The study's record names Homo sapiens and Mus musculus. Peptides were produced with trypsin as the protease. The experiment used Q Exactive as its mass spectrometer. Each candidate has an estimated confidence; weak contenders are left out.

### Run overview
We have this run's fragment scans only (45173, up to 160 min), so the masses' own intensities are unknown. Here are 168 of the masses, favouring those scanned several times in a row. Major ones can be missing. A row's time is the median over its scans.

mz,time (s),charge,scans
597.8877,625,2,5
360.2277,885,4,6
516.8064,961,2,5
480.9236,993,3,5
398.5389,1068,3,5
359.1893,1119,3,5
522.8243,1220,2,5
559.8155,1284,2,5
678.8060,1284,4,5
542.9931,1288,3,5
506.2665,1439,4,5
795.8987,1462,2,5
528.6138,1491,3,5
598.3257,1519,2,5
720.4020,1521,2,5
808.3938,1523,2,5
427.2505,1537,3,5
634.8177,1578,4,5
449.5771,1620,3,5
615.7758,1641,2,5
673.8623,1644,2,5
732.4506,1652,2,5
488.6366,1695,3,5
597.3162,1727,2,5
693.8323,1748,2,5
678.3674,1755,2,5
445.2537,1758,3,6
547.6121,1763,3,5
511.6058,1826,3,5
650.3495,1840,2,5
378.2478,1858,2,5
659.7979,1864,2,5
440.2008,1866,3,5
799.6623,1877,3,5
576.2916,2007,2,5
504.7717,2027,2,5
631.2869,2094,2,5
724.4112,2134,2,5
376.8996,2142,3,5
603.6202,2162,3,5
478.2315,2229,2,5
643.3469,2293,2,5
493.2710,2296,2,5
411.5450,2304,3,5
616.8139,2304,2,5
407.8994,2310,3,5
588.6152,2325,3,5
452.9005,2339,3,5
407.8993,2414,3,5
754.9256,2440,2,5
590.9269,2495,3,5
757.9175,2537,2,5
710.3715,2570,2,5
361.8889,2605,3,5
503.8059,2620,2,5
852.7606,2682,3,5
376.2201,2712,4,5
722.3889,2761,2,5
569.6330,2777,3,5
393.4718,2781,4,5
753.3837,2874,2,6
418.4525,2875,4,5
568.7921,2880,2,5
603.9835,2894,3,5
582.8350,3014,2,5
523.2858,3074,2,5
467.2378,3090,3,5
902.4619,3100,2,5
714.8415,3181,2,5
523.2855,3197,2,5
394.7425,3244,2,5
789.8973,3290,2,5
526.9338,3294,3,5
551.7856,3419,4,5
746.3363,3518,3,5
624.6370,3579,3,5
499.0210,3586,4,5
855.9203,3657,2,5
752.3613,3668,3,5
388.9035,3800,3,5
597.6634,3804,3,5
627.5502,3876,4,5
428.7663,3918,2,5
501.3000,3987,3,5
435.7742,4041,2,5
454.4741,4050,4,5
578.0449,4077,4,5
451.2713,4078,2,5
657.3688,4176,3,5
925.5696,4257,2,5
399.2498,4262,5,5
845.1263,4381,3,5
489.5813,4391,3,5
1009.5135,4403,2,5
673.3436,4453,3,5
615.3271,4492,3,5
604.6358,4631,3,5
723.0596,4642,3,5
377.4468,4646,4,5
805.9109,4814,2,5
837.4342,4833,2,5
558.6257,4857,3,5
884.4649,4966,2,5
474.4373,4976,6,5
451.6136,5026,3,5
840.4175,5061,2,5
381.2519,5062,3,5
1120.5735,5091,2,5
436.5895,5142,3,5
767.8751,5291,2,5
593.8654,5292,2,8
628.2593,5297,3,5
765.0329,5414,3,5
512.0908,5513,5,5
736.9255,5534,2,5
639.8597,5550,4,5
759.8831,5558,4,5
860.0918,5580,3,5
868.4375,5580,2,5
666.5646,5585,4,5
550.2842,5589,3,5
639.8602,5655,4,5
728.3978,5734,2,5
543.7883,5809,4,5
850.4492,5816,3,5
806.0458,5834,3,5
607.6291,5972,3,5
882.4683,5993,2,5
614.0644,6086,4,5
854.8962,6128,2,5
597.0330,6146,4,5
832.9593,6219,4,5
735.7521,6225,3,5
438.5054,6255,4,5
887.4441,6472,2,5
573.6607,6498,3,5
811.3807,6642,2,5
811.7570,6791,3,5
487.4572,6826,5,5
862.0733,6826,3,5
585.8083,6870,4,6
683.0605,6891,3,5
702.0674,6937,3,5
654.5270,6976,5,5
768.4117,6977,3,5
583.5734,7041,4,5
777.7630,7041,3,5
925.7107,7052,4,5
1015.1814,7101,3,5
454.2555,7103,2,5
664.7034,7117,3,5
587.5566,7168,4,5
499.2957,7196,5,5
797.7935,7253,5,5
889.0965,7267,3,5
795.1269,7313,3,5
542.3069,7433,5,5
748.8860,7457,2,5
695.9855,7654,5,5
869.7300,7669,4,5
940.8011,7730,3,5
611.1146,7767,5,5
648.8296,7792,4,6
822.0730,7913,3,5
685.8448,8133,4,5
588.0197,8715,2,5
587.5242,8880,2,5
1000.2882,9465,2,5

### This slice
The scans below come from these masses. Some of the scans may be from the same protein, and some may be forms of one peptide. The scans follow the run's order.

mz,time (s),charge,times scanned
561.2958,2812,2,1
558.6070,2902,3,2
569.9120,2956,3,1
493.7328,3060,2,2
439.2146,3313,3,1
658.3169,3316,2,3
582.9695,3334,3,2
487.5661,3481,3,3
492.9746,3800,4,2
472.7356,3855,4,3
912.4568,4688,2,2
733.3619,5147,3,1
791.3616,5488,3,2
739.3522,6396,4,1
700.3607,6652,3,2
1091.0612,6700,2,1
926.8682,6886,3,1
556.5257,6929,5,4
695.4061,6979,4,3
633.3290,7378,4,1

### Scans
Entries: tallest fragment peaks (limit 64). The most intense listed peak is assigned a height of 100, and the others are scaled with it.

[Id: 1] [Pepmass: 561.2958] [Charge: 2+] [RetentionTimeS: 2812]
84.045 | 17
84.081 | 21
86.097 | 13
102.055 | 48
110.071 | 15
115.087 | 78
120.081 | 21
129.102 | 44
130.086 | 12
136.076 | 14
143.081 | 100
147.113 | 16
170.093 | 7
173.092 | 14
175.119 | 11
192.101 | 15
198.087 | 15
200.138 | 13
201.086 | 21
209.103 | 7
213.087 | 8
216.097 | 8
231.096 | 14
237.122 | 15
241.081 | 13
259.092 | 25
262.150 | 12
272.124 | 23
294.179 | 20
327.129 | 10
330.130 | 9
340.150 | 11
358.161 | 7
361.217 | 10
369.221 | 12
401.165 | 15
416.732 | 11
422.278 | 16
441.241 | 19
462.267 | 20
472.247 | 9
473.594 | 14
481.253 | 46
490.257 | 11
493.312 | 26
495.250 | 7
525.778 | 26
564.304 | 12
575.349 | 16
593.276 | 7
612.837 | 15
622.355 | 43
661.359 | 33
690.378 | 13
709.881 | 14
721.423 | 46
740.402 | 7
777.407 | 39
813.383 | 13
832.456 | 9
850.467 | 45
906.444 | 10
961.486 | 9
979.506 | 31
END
Top candidate: AAEEVEAKFK
Conf.: secure
Annotation: 84.045 [immonium E-H2O], 84.081 [immonium K-NH3], 102.055 [immonium E], 115.087 [a2], 120.081 [immonium F], 129.102 [y1-H2O], 130.086 [y1-NH3], 143.081 [b2], 147.113 [y1], 173.092 [internal AE-CO], 200.138 [internal AK], 201.086 [internal AE], 231.096 [internal EE-CO], 241.081 [internal EE-H2O], 259.092 [internal EE], 272.124 [b3], 294.179 [y2], 330.130 [internal AEE], 340.150 [internal EEV-H2O], 358.161 [internal EEV], 361.217 [y6^2], 401.165 [b4], 416.732 [y7-H2O^2], 422.278 [y3], 481.253 [y8-H2O^2], 490.257 [y8^2], 493.312 [y4], 525.778 [y9^2], 622.355 [y5], 721.423 [y6], 832.456 [y7-H2O], 850.467 [y7], 979.506 [y8]

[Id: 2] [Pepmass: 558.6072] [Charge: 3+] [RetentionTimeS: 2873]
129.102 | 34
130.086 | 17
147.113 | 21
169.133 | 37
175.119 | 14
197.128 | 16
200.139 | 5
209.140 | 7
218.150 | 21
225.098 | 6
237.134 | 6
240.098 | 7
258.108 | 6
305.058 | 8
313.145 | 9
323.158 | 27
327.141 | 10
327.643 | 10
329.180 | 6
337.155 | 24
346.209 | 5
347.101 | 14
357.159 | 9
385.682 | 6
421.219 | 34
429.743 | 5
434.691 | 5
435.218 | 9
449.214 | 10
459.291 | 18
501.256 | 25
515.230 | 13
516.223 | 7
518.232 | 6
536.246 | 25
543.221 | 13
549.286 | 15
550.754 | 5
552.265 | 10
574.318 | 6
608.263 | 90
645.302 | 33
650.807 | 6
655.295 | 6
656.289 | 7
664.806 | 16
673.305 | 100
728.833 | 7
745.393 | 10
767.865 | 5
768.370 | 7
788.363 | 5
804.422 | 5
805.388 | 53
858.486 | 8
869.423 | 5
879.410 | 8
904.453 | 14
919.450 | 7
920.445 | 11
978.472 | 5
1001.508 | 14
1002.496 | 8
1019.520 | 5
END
Top candidate: RYESHPVC(cam)ADLQAK
Conf.: secure
Annotation: 129.102 [y1-H2O], 130.086 [y1-NH3], 147.113 [y1], 169.133 [internal PV-CO], 197.128 [internal PV], 200.139 [y2-H2O], 218.150 [y2], 225.098 [internal SH], 329.180 [y3-NH3], 337.155 [b5^2], 346.209 [y3], 347.101 [internal C(cam)AD], 357.159 [internal PVC(cam)], 385.682 [b6^2], 421.219 [a3], 435.218 [b7^2], 449.214 [b3], 459.291 [y4], 501.256 [y9^2], 515.230 [b8^2], 518.232 [b4-H2O], 536.246 [b4], 543.221 [internal PVC(cam)AD], 550.754 [b9^2], 574.318 [y5], 608.263 [b10^2], 655.295 [b5-H2O], 664.806 [b11^2], 673.305 [b5], 728.833 [b12^2], 788.363 [y7-NH3], 805.388 [y7], 869.423 [b7], 904.453 [y8], 1001.508 [y9]

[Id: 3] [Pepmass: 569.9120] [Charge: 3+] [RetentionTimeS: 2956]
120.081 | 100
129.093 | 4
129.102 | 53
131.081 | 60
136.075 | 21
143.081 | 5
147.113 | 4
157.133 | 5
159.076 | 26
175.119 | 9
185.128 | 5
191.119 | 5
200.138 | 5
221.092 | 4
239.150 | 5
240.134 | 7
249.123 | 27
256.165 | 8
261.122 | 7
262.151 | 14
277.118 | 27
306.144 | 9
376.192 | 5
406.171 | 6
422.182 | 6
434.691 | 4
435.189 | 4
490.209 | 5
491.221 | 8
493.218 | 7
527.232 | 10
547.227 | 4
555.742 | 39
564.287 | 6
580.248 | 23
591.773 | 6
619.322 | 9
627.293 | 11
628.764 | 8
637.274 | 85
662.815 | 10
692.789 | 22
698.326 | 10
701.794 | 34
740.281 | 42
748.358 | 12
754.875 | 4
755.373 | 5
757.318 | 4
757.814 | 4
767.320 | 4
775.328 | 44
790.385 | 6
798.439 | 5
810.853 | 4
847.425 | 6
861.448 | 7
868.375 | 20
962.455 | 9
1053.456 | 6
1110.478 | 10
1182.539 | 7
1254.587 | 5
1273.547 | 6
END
Top candidate: SAFEYGGQKC(cam)SAC(cam)SR
Conf.: secure
Annotation: 120.081 [immonium F], 131.081 [a2], 136.075 [immonium Y], 159.076 [b2], 175.119 [y1], 221.092 [internal YG], 249.123 [internal FE-CO], 262.151 [y2], 277.118 [internal FE], 306.144 [b3], 406.171 [internal YGGQ], 422.182 [y3], 434.691 [y7^2], 435.189 [b4], 490.209 [y8-NH3^2], 493.218 [y4], 527.232 [y9^2], 547.227 [y10-NH3^2], 555.742 [y10^2], 580.248 [y5], 628.764 [y11-NH3^2], 637.274 [y11^2], 692.789 [y12-H2O^2], 701.794 [y12^2], 740.281 [y6], 775.328 [y13^2], 810.853 [y14^2], 868.375 [y7], 1053.456 [y9], 1110.478 [y10], 1273.547 [y11]

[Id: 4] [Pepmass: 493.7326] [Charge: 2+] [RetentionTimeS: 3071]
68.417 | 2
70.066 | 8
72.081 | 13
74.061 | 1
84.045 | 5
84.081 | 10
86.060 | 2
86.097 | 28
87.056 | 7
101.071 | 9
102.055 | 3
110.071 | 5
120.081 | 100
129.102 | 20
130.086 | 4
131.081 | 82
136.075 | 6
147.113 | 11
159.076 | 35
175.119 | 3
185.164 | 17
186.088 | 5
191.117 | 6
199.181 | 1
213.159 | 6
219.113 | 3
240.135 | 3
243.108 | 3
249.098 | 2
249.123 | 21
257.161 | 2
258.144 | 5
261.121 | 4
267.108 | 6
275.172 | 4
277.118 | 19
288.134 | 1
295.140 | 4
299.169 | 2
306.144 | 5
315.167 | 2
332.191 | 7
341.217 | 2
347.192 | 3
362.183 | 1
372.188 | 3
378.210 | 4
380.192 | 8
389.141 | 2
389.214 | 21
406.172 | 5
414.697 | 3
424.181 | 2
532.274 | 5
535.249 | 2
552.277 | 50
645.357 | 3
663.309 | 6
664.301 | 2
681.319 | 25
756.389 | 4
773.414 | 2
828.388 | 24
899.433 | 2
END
Relative to scan 3, the neutral mass is about 721.26 Da lighter. Shared peaks include scan 3's b2 and b3. Moved by the same mass, divided by the ion's charge: that scan's y7 to 147.113 (y1 here), y9 to 332.191 (y3 here), y10 to 389.214 (y4 here), y11 to 552.277 (y5 here), y13^2 to 414.697 (y7^2 here).
Top candidate: SAFEYGGQK
Conf.: secure
Annotation: 84.045 [immonium E-H2O], 84.081 [immonium K-NH3], 101.071 [immonium Q], 102.055 [immonium E], 120.081 [immonium F], 129.102 [y1-H2O], 130.086 [y1-NH3], 131.081 [a2], 136.075 [immonium Y], 147.113 [y1], 159.076 [b2], 186.088 [internal GQ], 191.117 [internal AF-CO], 219.113 [internal AF], 243.108 [internal GGQ], 249.123 [internal FE-CO], 257.161 [y2-H2O], 258.144 [y2-NH3], 275.172 [y2], 277.118 [internal FE], 288.134 [b3-H2O], 306.144 [b3], 315.167 [y3-NH3], 332.191 [y3], 372.188 [y4-NH3], 389.214 [y4], 406.172 [internal YGGQ], 414.697 [y7^2], 535.249 [y5-NH3], 552.277 [y5], 663.309 [y6-H2O], 681.319 [y6], 828.388 [y7], 899.433 [y8]

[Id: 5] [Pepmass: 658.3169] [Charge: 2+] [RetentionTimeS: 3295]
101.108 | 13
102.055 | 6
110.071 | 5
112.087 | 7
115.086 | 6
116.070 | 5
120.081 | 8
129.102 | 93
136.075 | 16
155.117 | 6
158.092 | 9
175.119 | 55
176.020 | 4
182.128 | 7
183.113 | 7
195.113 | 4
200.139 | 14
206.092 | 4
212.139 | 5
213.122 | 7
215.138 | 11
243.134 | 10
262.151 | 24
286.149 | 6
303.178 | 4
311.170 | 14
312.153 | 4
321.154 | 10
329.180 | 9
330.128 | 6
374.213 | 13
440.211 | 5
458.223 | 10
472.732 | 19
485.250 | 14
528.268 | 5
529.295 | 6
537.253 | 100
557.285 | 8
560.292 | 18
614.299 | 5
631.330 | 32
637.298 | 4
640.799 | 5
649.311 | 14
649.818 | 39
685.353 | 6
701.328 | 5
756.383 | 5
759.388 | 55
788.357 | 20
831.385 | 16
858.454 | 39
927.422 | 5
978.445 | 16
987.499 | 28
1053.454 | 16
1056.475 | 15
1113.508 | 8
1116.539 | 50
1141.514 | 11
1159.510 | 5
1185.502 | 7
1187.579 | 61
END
Top candidate: LEERSSEFYR
Conf.: secure
Annotation: 102.055 [immonium E], 112.087 [immonium R-NH3], 120.081 [immonium F], 136.075 [immonium Y], 158.092 [y1-NH3], 175.119 [y1], 215.138 [a2], 243.134 [b2], 321.154 [y2-NH3], 472.732 [y7^2], 485.250 [y3], 537.253 [y8^2], 614.299 [y4], 649.311 [p-H2O^2], 701.328 [y5], 788.357 [y6], 831.385 [b7], 927.422 [y7-NH3], 978.445 [b8], 1056.475 [y8-NH3], 1141.514 [b9]
Further peaks fit a co-eluting peptide: KAEEVQAWAQR, charge 2, m/z 658.34; its peaks: 200.139 [b2], 303.178 [y2], 329.180 [b3], 374.213 [y3], 458.223 [b4], 560.292 [y4], 631.330 [y5], 685.353 [b6], 756.383 [b7], 759.388 [y6], 858.454 [y7], 987.499 [y8], 1116.539 [y9], 1187.579 [y10]

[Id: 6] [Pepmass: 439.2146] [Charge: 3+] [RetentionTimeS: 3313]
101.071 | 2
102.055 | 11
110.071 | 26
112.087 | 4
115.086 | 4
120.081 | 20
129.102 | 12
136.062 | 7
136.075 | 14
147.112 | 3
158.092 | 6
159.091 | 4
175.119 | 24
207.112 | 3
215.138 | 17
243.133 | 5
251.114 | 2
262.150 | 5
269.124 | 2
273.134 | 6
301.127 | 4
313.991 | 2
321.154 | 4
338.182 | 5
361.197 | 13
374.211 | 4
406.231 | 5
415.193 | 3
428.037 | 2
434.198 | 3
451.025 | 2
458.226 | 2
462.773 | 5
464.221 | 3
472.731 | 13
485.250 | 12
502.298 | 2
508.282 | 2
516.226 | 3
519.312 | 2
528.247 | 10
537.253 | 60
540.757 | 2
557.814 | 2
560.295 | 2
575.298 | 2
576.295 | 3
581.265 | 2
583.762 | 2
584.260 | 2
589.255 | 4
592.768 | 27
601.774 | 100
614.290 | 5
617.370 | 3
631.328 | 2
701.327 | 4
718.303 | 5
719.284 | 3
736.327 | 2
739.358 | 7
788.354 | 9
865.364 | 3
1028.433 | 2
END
Same neutral mass as scan 5, at another charge and at about the same time. The peaks in common include scan 5's b2, y1, y3, y4, y5, y6, y7^2 and y8^2.
Top candidate: LEERSSEFYR
Conf.: secure
Annotation: 102.055 [immonium E], 112.087 [immonium R-NH3], 120.081 [immonium F], 136.075 [immonium Y], 158.092 [y1-NH3], 175.119 [y1], 215.138 [a2], 243.133 [b2], 321.154 [y2-NH3], 338.182 [y2], 415.193 [internal EER], 464.221 [y7-NH3^2], 472.731 [y7^2], 485.250 [y3], 528.247 [y8-H2O^2], 537.253 [y8^2], 592.768 [y9-H2O^2], 601.774 [y9^2], 614.290 [y4], 701.327 [y5], 788.354 [y6]
Further peaks fit a co-eluting peptide: KAEEVQAWAQR, charge 3, m/z 439.23; its peaks: 374.211 [y3], 458.226 [b4], 560.295 [y4], 631.328 [y5]

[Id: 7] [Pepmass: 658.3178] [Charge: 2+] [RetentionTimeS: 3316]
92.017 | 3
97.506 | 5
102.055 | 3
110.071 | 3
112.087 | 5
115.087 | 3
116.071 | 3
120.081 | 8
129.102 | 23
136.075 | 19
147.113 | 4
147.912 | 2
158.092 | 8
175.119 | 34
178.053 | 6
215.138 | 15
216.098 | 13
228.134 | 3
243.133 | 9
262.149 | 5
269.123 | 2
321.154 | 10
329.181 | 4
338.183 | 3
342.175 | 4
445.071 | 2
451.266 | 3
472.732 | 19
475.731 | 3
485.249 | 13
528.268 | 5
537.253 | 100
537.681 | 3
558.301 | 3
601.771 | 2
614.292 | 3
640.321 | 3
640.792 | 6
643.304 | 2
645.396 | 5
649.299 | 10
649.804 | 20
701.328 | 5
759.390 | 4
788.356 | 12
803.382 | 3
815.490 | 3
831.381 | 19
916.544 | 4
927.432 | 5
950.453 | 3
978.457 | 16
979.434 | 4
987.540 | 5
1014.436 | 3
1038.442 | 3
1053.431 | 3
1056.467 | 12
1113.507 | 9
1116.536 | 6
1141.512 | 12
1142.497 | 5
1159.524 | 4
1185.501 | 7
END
The same neutral mass as scan 6, at another charge and at about the same time. Shared peaks include that scan's y2, y3, y4, y5, y6, y7^2, y8^2 and y9^2.
Top candidate: LEERSSEFYR
Conf.: secure
Annotation: 102.055 [immonium E], 112.087 [immonium R-NH3], 120.081 [immonium F], 136.075 [immonium Y], 158.092 [y1-NH3], 175.119 [y1], 215.138 [a2], 243.133 [b2], 321.154 [y2-NH3], 338.183 [y2], 472.732 [y7^2], 485.249 [y3], 537.253 [y8^2], 601.771 [y9^2], 614.292 [y4], 649.804 [p-NH3^2], 701.328 [y5], 788.356 [y6], 803.382 [a7], 831.381 [b7], 927.432 [y7-NH3], 950.453 [a8], 978.457 [b8], 1056.467 [y8-NH3], 1141.512 [b9]

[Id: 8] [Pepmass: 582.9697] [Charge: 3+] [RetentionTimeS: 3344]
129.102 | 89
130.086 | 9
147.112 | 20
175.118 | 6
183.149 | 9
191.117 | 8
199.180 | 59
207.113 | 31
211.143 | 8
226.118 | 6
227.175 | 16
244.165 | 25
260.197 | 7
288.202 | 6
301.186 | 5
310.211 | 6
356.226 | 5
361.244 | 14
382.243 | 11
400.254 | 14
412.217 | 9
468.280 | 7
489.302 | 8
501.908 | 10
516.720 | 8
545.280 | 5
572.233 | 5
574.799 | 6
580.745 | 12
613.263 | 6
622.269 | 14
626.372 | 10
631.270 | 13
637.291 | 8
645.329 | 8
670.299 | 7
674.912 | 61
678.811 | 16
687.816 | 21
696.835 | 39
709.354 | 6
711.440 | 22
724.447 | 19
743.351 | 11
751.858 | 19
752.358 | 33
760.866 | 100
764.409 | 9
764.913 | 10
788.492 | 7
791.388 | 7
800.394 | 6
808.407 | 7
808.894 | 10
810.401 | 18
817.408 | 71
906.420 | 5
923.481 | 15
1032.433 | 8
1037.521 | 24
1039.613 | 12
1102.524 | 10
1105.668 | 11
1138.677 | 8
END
Top candidate: ILQCYRENTHQTLK
Conf.: secure
Annotation: 129.102 [y1-H2O], 130.086 [y1-NH3], 147.112 [y1], 199.180 [a2], 227.175 [b2], 260.197 [y2], 361.244 [y3], 489.302 [y4], 645.329 [y10^2], 696.835 [y11^2], 751.858 [y12-H2O^2], 752.358 [y12-NH3^2], 760.866 [y12^2], 808.407 [y13-H2O^2], 808.894 [y13-NH3^2], 817.408 [y13^2]

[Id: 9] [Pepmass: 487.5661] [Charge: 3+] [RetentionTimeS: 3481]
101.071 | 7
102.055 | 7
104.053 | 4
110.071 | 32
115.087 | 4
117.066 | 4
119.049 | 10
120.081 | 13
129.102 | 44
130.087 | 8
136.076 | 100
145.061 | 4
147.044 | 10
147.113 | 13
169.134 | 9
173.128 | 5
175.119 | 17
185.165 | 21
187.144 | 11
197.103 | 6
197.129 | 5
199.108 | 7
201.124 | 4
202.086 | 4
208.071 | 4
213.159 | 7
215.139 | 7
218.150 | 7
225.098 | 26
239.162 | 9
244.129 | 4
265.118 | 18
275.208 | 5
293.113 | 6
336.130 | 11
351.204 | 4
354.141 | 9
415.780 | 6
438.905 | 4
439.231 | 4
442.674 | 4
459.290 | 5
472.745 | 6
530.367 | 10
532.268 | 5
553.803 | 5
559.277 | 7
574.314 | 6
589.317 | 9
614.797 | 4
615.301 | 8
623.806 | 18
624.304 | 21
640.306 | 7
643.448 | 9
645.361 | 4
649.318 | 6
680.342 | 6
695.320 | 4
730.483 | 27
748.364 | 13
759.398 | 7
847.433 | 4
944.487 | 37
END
Against scan 2, the neutral mass is about 213.12 Da lighter. Shared peaks include that scan's y1, y2, y4 and y5.
Top candidate: YESHPVCADLQAK
Conf.: secure
Annotation: 101.071 [immonium Q], 102.055 [immonium E], 110.071 [immonium H], 129.102 [y1-H2O], 130.087 [y1-NH3], 136.076 [immonium Y], 147.113 [y1], 169.134 [internal PV-CO], 197.103 [internal SH-CO], 197.129 [internal PV], 201.124 [y2-NH3], 218.150 [y2], 225.098 [internal SH], 265.118 [a2], 293.113 [b2], 336.130 [internal ESH-H2O], 354.141 [internal ESH], 459.290 [y4], 472.745 [y9^2], 532.268 [y10-H2O^2], 574.314 [y5], 640.306 [y12-H2O^2], 645.361 [y6], 649.318 [y12^2], 695.320 [b6-H2O], 748.364 [y7], 847.433 [y8], 944.487 [y9]

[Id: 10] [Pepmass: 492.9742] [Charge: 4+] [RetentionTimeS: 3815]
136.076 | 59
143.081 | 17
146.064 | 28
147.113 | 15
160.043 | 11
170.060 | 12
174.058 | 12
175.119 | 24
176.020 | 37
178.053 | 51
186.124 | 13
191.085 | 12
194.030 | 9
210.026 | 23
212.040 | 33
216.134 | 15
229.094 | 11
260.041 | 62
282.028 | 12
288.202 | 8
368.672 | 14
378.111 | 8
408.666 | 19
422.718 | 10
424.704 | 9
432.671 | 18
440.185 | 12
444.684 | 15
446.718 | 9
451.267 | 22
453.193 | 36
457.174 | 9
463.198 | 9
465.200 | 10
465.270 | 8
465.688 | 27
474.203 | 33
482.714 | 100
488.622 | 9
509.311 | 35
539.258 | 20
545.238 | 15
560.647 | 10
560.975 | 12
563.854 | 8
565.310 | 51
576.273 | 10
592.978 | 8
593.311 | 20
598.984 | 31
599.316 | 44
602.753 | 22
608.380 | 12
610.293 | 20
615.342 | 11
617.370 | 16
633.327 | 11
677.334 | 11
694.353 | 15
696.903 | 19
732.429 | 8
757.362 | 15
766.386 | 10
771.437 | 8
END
Top candidate: SKNEEKEEDDAENYRL
Conf.: probable
Annotation: 136.076 [immonium Y], 216.134 [b2], 288.202 [y2], 451.267 [y3], 545.238 [b9^2], 565.310 [y4], 602.753 [b10^2], 694.353 [y5]

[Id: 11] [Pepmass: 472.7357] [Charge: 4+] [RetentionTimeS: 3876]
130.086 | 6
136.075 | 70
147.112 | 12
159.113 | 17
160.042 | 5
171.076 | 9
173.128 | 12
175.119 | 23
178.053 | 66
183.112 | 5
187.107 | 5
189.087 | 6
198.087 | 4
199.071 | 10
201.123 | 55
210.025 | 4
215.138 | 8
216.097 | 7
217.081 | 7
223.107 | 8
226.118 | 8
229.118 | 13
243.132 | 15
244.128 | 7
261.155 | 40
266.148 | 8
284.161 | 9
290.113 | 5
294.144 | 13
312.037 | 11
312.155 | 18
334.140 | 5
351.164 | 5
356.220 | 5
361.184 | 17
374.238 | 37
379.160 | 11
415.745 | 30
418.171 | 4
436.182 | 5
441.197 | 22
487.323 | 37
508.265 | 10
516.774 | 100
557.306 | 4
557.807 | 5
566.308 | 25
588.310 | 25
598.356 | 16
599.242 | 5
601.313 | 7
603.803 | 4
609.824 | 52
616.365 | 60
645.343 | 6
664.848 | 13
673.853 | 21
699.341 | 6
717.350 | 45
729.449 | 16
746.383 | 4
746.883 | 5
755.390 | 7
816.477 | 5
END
Top candidate: YSGAYGASVSDEELKRR
Conf.: secure
Annotation: 136.075 [immonium Y], 175.119 [y1], 198.087 [internal SGA-H2O], 216.097 [internal SGA], 223.107 [a2], 290.113 [b3-H2O], 351.164 [a4], 379.160 [b4], 415.745 [y6^2], 508.265 [y8-NH3^2], 516.774 [y8^2], 557.306 [y9-H2O^2], 557.807 [y9-H2O^2 isotope], 566.308 [y9^2], 599.242 [b6], 601.313 [y10-NH3^2], 609.824 [y10^2], 645.343 [y11^2], 664.848 [y12-H2O^2], 673.853 [y12^2], 746.383 [y13-H2O^2], 746.883 [y13-H2O^2 isotope], 755.390 [y13^2]

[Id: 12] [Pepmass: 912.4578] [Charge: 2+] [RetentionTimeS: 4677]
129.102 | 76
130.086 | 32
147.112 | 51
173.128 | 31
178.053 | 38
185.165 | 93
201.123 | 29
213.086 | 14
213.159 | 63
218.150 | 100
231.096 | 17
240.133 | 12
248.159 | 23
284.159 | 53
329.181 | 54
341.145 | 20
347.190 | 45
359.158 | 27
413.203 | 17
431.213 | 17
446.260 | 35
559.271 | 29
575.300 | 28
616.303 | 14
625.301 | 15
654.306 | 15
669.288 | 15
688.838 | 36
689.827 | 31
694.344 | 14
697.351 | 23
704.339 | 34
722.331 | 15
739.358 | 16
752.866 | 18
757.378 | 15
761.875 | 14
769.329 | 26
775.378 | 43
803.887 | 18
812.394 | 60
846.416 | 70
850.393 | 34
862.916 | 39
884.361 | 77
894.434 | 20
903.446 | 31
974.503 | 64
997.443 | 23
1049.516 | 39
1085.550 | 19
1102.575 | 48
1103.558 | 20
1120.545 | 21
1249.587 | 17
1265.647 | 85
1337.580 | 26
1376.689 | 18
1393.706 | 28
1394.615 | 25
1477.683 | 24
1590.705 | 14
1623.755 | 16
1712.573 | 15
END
Top candidate: VTTEQYQKAAEEVEAK
Conf.: secure
Annotation: 129.102 [y1-H2O], 130.086 [y1-NH3], 147.112 [y1], 173.128 [a2], 201.123 [b2], 213.086 [internal TE-H2O], 218.150 [y2], 231.096 [internal TE], 284.159 [b3-H2O], 329.181 [y3-H2O], 347.190 [y3], 413.203 [b4-H2O], 431.213 [b4], 446.260 [y4], 559.271 [b5], 575.300 [y5], 616.303 [b11-H2O^2], 625.301 [b11^2], 688.838 [y12-NH3^2], 689.827 [b12^2], 697.351 [y12^2], 704.339 [y6], 722.331 [b6], 739.358 [b13^2], 752.866 [y13-H2O^2], 757.378 [y7-H2O], 761.875 [y13^2], 775.378 [y7], 803.887 [b14^2], 812.394 [y14^2], 846.416 [y8], 850.393 [b7], 862.916 [y15^2], 903.446 [p-H2O^2], 974.503 [y9], 1049.516 [b9], 1085.550 [y10-NH3], 1102.575 [y10], 1120.545 [b10], 1249.587 [b11], 1265.647 [y11], 1376.689 [y12-NH3], 1393.706 [y12], 1623.755 [y14]

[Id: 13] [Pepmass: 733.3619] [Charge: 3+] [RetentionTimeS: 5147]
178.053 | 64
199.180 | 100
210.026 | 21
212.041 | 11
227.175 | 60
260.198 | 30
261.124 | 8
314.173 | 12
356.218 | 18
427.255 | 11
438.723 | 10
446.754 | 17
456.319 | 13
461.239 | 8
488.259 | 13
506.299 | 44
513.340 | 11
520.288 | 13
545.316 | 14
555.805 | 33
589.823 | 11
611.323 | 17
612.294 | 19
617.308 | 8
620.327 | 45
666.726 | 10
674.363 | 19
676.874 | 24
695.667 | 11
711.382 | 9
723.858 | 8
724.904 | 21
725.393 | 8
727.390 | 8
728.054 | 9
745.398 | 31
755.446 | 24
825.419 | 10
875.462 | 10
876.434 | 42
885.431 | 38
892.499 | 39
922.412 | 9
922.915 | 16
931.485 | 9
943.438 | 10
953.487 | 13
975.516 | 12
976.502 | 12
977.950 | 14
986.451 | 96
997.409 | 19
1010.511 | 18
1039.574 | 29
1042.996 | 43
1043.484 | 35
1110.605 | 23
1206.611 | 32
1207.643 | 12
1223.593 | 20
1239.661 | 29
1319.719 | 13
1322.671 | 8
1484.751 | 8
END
Top candidate: ILSDMRSQYEVMAEQNRK
Conf.: secure
Annotation: 199.180 [a2], 227.175 [b2], 438.723 [y7^2], 488.259 [y8^2], 545.316 [y4], 612.294 [b10^2], 674.363 [y5], 695.667 [y17^3], 727.390 [y6-H2O], 745.398 [y6], 876.434 [y7], 885.431 [y14^2], 931.485 [b8], 975.516 [y8], 977.950 [y16-NH3^2], 986.451 [y16^2], 1042.996 [y17^2], 1223.593 [b10], 1322.671 [b11]
Further peaks fit a co-eluting peptide: LLEAFHNQGPVIK, charge 2, m/z 733.41; its peaks: 260.198 [y2], 356.218 [b3], 427.255 [b4], 456.319 [y4], 513.340 [y5], 711.382 [b6], 755.446 [y7], 892.499 [y8], 953.487 [b8], 1010.511 [b9], 1039.574 [y9], 1110.605 [y10], 1239.661 [y11], 1319.719 [b12]

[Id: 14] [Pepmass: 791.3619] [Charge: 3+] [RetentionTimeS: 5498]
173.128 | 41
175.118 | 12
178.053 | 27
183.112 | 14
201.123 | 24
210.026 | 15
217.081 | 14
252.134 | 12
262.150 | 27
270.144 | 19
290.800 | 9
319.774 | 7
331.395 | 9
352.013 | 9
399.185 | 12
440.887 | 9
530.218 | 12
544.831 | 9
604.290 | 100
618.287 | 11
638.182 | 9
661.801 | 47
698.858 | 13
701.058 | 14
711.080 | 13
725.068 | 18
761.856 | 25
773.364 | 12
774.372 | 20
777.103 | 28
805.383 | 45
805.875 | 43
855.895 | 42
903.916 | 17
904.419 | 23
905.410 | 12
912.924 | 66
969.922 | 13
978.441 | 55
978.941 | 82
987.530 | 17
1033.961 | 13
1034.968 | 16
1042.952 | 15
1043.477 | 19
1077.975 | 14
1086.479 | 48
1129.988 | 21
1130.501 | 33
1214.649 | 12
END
Top candidate: LSSEMNTSTVN(deam)SAREELMESR
Conf.: secure
Annotation: 173.128 [a2], 175.118 [y1], 183.112 [b2-H2O], 201.123 [b2], 217.081 [internal SE], 262.150 [y2], 270.144 [b3-H2O], 399.185 [b4-H2O], 530.218 [b5-H2O], 604.290 [y10^2], 618.287 [y5-NH3], 661.801 [y11^2], 761.856 [y13^2], 805.383 [y14^2], 855.895 [y15^2], 903.916 [y16-H2O^2], 904.419 [y16-NH3^2], 912.924 [y16^2], 969.922 [y17-NH3^2], 978.441 [y17^2], 978.941 [y17^2 isotope], 1033.961 [y18-H2O^2], 1042.952 [y18^2], 1077.975 [y19-NH3^2], 1086.479 [y19^2], 1129.988 [y20^2]

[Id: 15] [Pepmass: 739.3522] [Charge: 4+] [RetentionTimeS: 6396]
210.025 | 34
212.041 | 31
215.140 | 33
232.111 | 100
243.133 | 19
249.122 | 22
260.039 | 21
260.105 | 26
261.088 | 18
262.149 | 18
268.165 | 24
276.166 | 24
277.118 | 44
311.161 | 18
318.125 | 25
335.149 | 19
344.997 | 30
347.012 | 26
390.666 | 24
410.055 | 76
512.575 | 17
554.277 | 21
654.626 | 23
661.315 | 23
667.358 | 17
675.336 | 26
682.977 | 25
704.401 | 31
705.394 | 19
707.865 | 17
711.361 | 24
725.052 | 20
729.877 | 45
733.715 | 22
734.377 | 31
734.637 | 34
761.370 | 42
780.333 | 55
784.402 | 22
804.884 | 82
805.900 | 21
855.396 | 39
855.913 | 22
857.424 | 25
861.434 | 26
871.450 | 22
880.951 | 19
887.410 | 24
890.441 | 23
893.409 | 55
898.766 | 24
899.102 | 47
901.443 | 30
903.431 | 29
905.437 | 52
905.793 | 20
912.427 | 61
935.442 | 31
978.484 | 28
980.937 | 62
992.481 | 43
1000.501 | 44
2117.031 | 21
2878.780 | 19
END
Top candidate: LENARLSSEMNTSTVNSAREELMESR
Conf.: probable
Annotation: 215.140 [a2], 243.133 [b2], 262.149 [y2], 661.315 [y11^2], 761.370 [y13^2], 804.884 [y14^2], 855.396 [y15^2], 871.450 [b8], 893.409 [y7], 903.431 [y16-H2O^2], 912.427 [y16^2], 1000.501 [b9]

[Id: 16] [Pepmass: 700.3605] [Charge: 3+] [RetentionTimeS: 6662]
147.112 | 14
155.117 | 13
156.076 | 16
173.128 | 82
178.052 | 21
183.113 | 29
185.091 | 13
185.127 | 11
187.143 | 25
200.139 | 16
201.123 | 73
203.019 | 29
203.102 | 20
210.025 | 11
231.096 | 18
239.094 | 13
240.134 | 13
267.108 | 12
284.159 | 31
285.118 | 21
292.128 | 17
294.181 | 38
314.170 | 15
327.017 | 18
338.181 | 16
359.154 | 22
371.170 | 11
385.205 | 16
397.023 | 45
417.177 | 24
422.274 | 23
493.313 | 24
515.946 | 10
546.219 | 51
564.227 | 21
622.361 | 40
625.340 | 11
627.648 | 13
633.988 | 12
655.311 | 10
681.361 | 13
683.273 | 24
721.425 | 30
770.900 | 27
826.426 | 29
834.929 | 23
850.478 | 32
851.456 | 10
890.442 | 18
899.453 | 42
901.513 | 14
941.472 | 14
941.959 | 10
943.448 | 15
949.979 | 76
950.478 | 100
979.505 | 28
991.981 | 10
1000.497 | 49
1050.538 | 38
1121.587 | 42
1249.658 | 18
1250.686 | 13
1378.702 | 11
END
Compared with scan 12, this peptide measures about 275.16 Da heavier. Shared peaks include that scan's b2 and y1. Moved by the same mass: scan 12's y2 to 493.313 (y4 here), y3 to 622.361 (y5 here), y4 to 721.425 (y6 here), y5 to 850.478 (y7 here), y6 to 979.505 (y8 here).
Top candidate: VTTEQYQKAAEEVEAKFK
Conf.: secure
Annotation: 147.112 [y1], 173.128 [a2], 183.113 [b2-H2O], 185.091 [internal TT-H2O], 200.139 [internal KA], 201.123 [b2], 203.102 [internal TT], 231.096 [internal TE], 284.159 [b3-H2O], 292.128 [internal QY], 294.181 [y2], 359.154 [internal TEQ], 422.274 [y3], 493.313 [y4], 622.361 [y5], 625.340 [y11^2], 721.425 [y6], 770.900 [y13^2], 826.426 [y14-NH3^2], 834.929 [y14^2], 850.478 [y7], 890.442 [y15-H2O^2], 899.453 [y15^2], 941.472 [y16-NH3^2], 949.979 [y16^2], 950.478 [y16^2 isotope], 979.505 [y8], 991.981 [y17-NH3^2], 1000.497 [y17^2], 1050.538 [y9], 1121.587 [y10], 1249.658 [y11]

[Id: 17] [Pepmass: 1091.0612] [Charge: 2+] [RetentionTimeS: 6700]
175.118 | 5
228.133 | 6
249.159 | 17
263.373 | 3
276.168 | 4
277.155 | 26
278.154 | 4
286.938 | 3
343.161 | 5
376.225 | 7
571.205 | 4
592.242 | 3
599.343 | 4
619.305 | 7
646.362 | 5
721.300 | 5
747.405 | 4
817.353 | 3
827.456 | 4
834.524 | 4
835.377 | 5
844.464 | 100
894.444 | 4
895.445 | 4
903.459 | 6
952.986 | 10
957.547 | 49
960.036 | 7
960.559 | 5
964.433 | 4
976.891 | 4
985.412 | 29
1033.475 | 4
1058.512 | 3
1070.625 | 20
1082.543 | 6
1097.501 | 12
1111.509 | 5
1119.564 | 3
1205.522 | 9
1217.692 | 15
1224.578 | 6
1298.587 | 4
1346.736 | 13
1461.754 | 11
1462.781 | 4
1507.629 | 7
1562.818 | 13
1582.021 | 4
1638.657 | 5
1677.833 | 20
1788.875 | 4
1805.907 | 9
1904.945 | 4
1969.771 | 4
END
Top candidate: YLVQDTDEFILPTGANKTR
Conf.: secure
Annotation: 175.118 [y1], 228.133 [internal VQ], 249.159 [a2], 276.168 [y2], 277.155 [b2], 343.161 [internal VQD], 376.225 [b3], 619.305 [b5], 646.362 [y6], 747.405 [y7], 835.377 [b7], 844.464 [y8], 894.444 [y16-H2O^2], 903.459 [y16^2], 952.986 [y17^2], 957.547 [y9], 964.433 [b8], 1070.625 [y10], 1082.543 [p-NH3^2], 1111.509 [b9], 1217.692 [y11], 1224.578 [b10], 1346.736 [y12], 1461.754 [y13], 1562.818 [y14], 1677.833 [y15], 1788.875 [y16-NH3], 1805.907 [y16], 1904.945 [y17]

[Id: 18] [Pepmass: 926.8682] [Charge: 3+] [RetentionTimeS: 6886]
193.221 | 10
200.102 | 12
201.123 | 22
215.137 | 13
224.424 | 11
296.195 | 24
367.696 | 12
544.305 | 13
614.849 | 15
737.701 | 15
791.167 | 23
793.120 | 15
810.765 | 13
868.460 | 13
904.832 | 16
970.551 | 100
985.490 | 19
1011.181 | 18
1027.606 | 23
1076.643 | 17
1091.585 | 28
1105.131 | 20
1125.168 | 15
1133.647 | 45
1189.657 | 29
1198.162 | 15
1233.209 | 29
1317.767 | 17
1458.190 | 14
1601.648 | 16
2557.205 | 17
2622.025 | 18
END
Top candidate: VTIAQGGVLPNIQAVLLPKKTESHHK
Conf.: probable
Annotation: 200.102 [internal AQ], 201.123 [b2], 215.137 [internal TI], 296.195 [b3-H2O], 970.551 [y17^2], 1076.643 [y19^2], 1091.585 [y9], 1105.131 [y20^2], 1133.647 [y21^2], 1233.209 [y23^2], 1317.767 [y11]

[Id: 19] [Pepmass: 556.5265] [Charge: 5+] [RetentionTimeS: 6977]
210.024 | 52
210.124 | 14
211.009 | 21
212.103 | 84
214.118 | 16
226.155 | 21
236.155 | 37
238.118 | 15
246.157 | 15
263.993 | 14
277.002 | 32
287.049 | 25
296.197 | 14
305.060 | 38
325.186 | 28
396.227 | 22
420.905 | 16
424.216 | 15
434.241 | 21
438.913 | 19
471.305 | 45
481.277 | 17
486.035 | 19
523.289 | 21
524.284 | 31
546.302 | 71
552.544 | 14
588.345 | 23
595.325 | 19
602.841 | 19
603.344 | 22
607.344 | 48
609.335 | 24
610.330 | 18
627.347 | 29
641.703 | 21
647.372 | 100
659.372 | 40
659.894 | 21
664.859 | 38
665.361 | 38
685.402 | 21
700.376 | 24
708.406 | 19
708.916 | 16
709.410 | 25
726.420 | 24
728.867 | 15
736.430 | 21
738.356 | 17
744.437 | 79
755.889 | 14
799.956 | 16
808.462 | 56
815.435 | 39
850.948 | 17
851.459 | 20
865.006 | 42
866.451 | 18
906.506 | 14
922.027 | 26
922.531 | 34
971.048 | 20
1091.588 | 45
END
Top candidate: VTIAQGGVLPNIQAVLLPKKTESHHK
Conf.: probable
Annotation: 214.118 [internal GGV], 296.197 [b3-H2O], 325.186 [internal LPN], 524.284 [internal PNIQA], 546.302 [y9^2], 602.841 [y10^2], 603.344 [y10^2 isotope], 609.335 [b7-H2O], 610.330 [b7-NH3], 627.347 [b7], 647.372 [y17^3], 708.406 [b8-H2O], 708.916 [y12^2], 726.420 [b8], 738.356 [y6], 744.437 [y13^2], 799.956 [y14-NH3^2], 808.462 [y14^2], 865.006 [y15^2], 866.451 [y7], 922.027 [y16^2], 922.531 [y16^2 isotope], 1091.588 [y9]

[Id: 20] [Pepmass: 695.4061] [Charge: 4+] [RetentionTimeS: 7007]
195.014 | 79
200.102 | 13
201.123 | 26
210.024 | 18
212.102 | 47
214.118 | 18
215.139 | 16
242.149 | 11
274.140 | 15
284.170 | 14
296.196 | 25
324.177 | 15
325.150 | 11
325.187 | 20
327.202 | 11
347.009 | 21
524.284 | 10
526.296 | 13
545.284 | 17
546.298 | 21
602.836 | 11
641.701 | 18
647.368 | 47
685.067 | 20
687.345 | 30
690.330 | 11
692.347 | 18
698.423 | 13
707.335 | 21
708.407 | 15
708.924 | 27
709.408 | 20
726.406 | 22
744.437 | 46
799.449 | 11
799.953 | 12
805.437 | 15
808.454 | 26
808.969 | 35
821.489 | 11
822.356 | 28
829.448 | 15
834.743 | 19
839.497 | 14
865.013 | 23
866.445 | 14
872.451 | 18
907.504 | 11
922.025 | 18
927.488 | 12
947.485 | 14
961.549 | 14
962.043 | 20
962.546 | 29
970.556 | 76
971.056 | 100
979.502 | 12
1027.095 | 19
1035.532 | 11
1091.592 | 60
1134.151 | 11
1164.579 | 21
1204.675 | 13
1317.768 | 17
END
Same neutral mass as scan 19, at another charge. Recurring here: that scan's y9^2, y10^2, y12^2, y13^2, y14^2, y15^2, y16^2 and y17^3.
Top candidate: VTIAQGGVLPNIQAVLLPKKTESHHK
Conf.: secure
Annotation: 200.102 [internal AQ], 201.123 [b2], 212.102 [internal PN], 214.118 [internal GGV], 215.139 [internal TI], 242.149 [internal IQ], 284.170 [y2], 296.196 [b3-H2O], 325.187 [internal LPN], 327.202 [internal GGVL], 524.284 [internal PNIQA], 546.298 [y9^2], 602.836 [y10^2], 647.368 [y17^3], 685.067 [y18^3], 708.407 [b8-H2O], 708.924 [y12^2], 726.406 [b8], 744.437 [y13^2], 799.449 [y14-H2O^2], 799.953 [y14-NH3^2], 808.454 [y14^2], 821.489 [b9-H2O], 839.497 [b9], 865.013 [y15^2], 866.445 [y7], 922.025 [y16^2], 961.549 [y17-H2O^2], 962.043 [y17-NH3^2], 962.546 [y17-NH3^2 isotope], 970.556 [y17^2], 971.056 [y17^2 isotope], 1027.095 [y18^2], 1091.592 [y9], 1204.675 [y10], 1317.768 [y11]

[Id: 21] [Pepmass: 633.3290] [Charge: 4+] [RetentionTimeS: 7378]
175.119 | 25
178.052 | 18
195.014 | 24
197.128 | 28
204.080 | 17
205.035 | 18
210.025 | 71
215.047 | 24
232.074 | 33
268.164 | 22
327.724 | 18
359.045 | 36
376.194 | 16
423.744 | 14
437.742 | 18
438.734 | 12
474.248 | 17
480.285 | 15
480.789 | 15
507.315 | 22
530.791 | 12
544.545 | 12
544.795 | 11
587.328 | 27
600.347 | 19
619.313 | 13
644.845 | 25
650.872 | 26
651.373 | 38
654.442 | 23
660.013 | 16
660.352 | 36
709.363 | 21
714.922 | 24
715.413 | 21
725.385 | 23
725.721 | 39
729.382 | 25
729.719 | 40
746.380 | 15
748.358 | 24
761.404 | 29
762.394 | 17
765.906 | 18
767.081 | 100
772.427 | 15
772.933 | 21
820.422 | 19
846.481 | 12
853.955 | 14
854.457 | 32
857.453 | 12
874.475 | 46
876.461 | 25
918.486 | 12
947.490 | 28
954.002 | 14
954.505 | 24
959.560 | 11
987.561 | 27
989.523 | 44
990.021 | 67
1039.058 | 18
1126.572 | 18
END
Top candidate: AC(cam)LERIQELEDLLAKEKDNSR
Conf.: secure
Annotation: 175.119 [y1], 204.080 [a2], 232.074 [b2], 376.194 [y3], 438.734 [y7^2], 474.248 [y8^2], 530.791 [y9^2], 587.328 [y10^2], 619.313 [y5], 644.845 [y11^2], 709.363 [y12^2], 725.385 [b6-H2O], 729.382 [y18^3], 729.719 [y18^3 isotope], 748.358 [y6], 765.906 [y13^2], 767.081 [y19^3], 820.422 [y20^3], 876.461 [y7], 947.490 [y8], 1126.572 [b19-NH3^2]

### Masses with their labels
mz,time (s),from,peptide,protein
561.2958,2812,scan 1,AAEEVEAKFK,CHCHD3
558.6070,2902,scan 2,RYESHPVC(cam)ADLQAK,CHCHD3
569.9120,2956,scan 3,SAFEYGGQKC(cam)SAC(cam)SR,ALDH4A1
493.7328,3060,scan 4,SAFEYGGQK,ALDH4A1
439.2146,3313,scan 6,LEERSSEFYR,CHCHD3
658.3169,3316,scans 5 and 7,LEERSSEFYR,CHCHD3
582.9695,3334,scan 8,ILQCYRENTHQTLK,CHCHD3
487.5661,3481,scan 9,YESHPVCADLQAK,CHCHD3
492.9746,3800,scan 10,SKNEEKEEDDAENYRL,TFB1M
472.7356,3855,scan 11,YSGAYGASVSDEELKRR,CHCHD3
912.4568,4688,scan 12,VTTEQYQKAAEEVEAK,CHCHD3
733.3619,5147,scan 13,ILSDMRSQYEVMAEQNRK,KRT19 (or a close relative)
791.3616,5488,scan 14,LSSEMNTSTVN(deam)SAREELMESR,LMNB1
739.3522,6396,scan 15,LENARLSSEMNTSTVNSAREELMESR,LMNB1
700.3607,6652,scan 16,VTTEQYQKAAEEVEAKFK,CHCHD3
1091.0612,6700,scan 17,YLVQDTDEFILPTGANKTR,TIMM23
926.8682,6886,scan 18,VTIAQGGVLPNIQAVLLPKKTESHHK,H2AC4 (or a close relative)
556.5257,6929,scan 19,VTIAQGGVLPNIQAVLLPKKTESHHK,H2AC4 (or a close relative)
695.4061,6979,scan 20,VTIAQGGVLPNIQAVLLPKKTESHHK,H2AC4 (or a close relative)
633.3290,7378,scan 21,AC(cam)LERIQELEDLLAKEKDNSR,LMNB1

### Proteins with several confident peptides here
- Scans 1, 2, 5, 6, 7, 8, 9, 11, 12 and 16: 8 peptides of MICOS complex subunit MIC19 (CHCHD3, Q9NX63). These scans cover residues 49-65 and 148-203 of its 227 residues.
- Scans 3 and 4: 2 peptides of Delta-1-pyrroline-5-carboxylate dehydrogenase, mitochondrial (ALDH4A1, P30038). These scans cover residues 339-353 of its 563 residues.
- Scans 14, 15 and 21: 3 peptides of Lamin-B1 (LMNB1, P20700). These scans cover residues 272-297 and 316-336 of its 586 residues.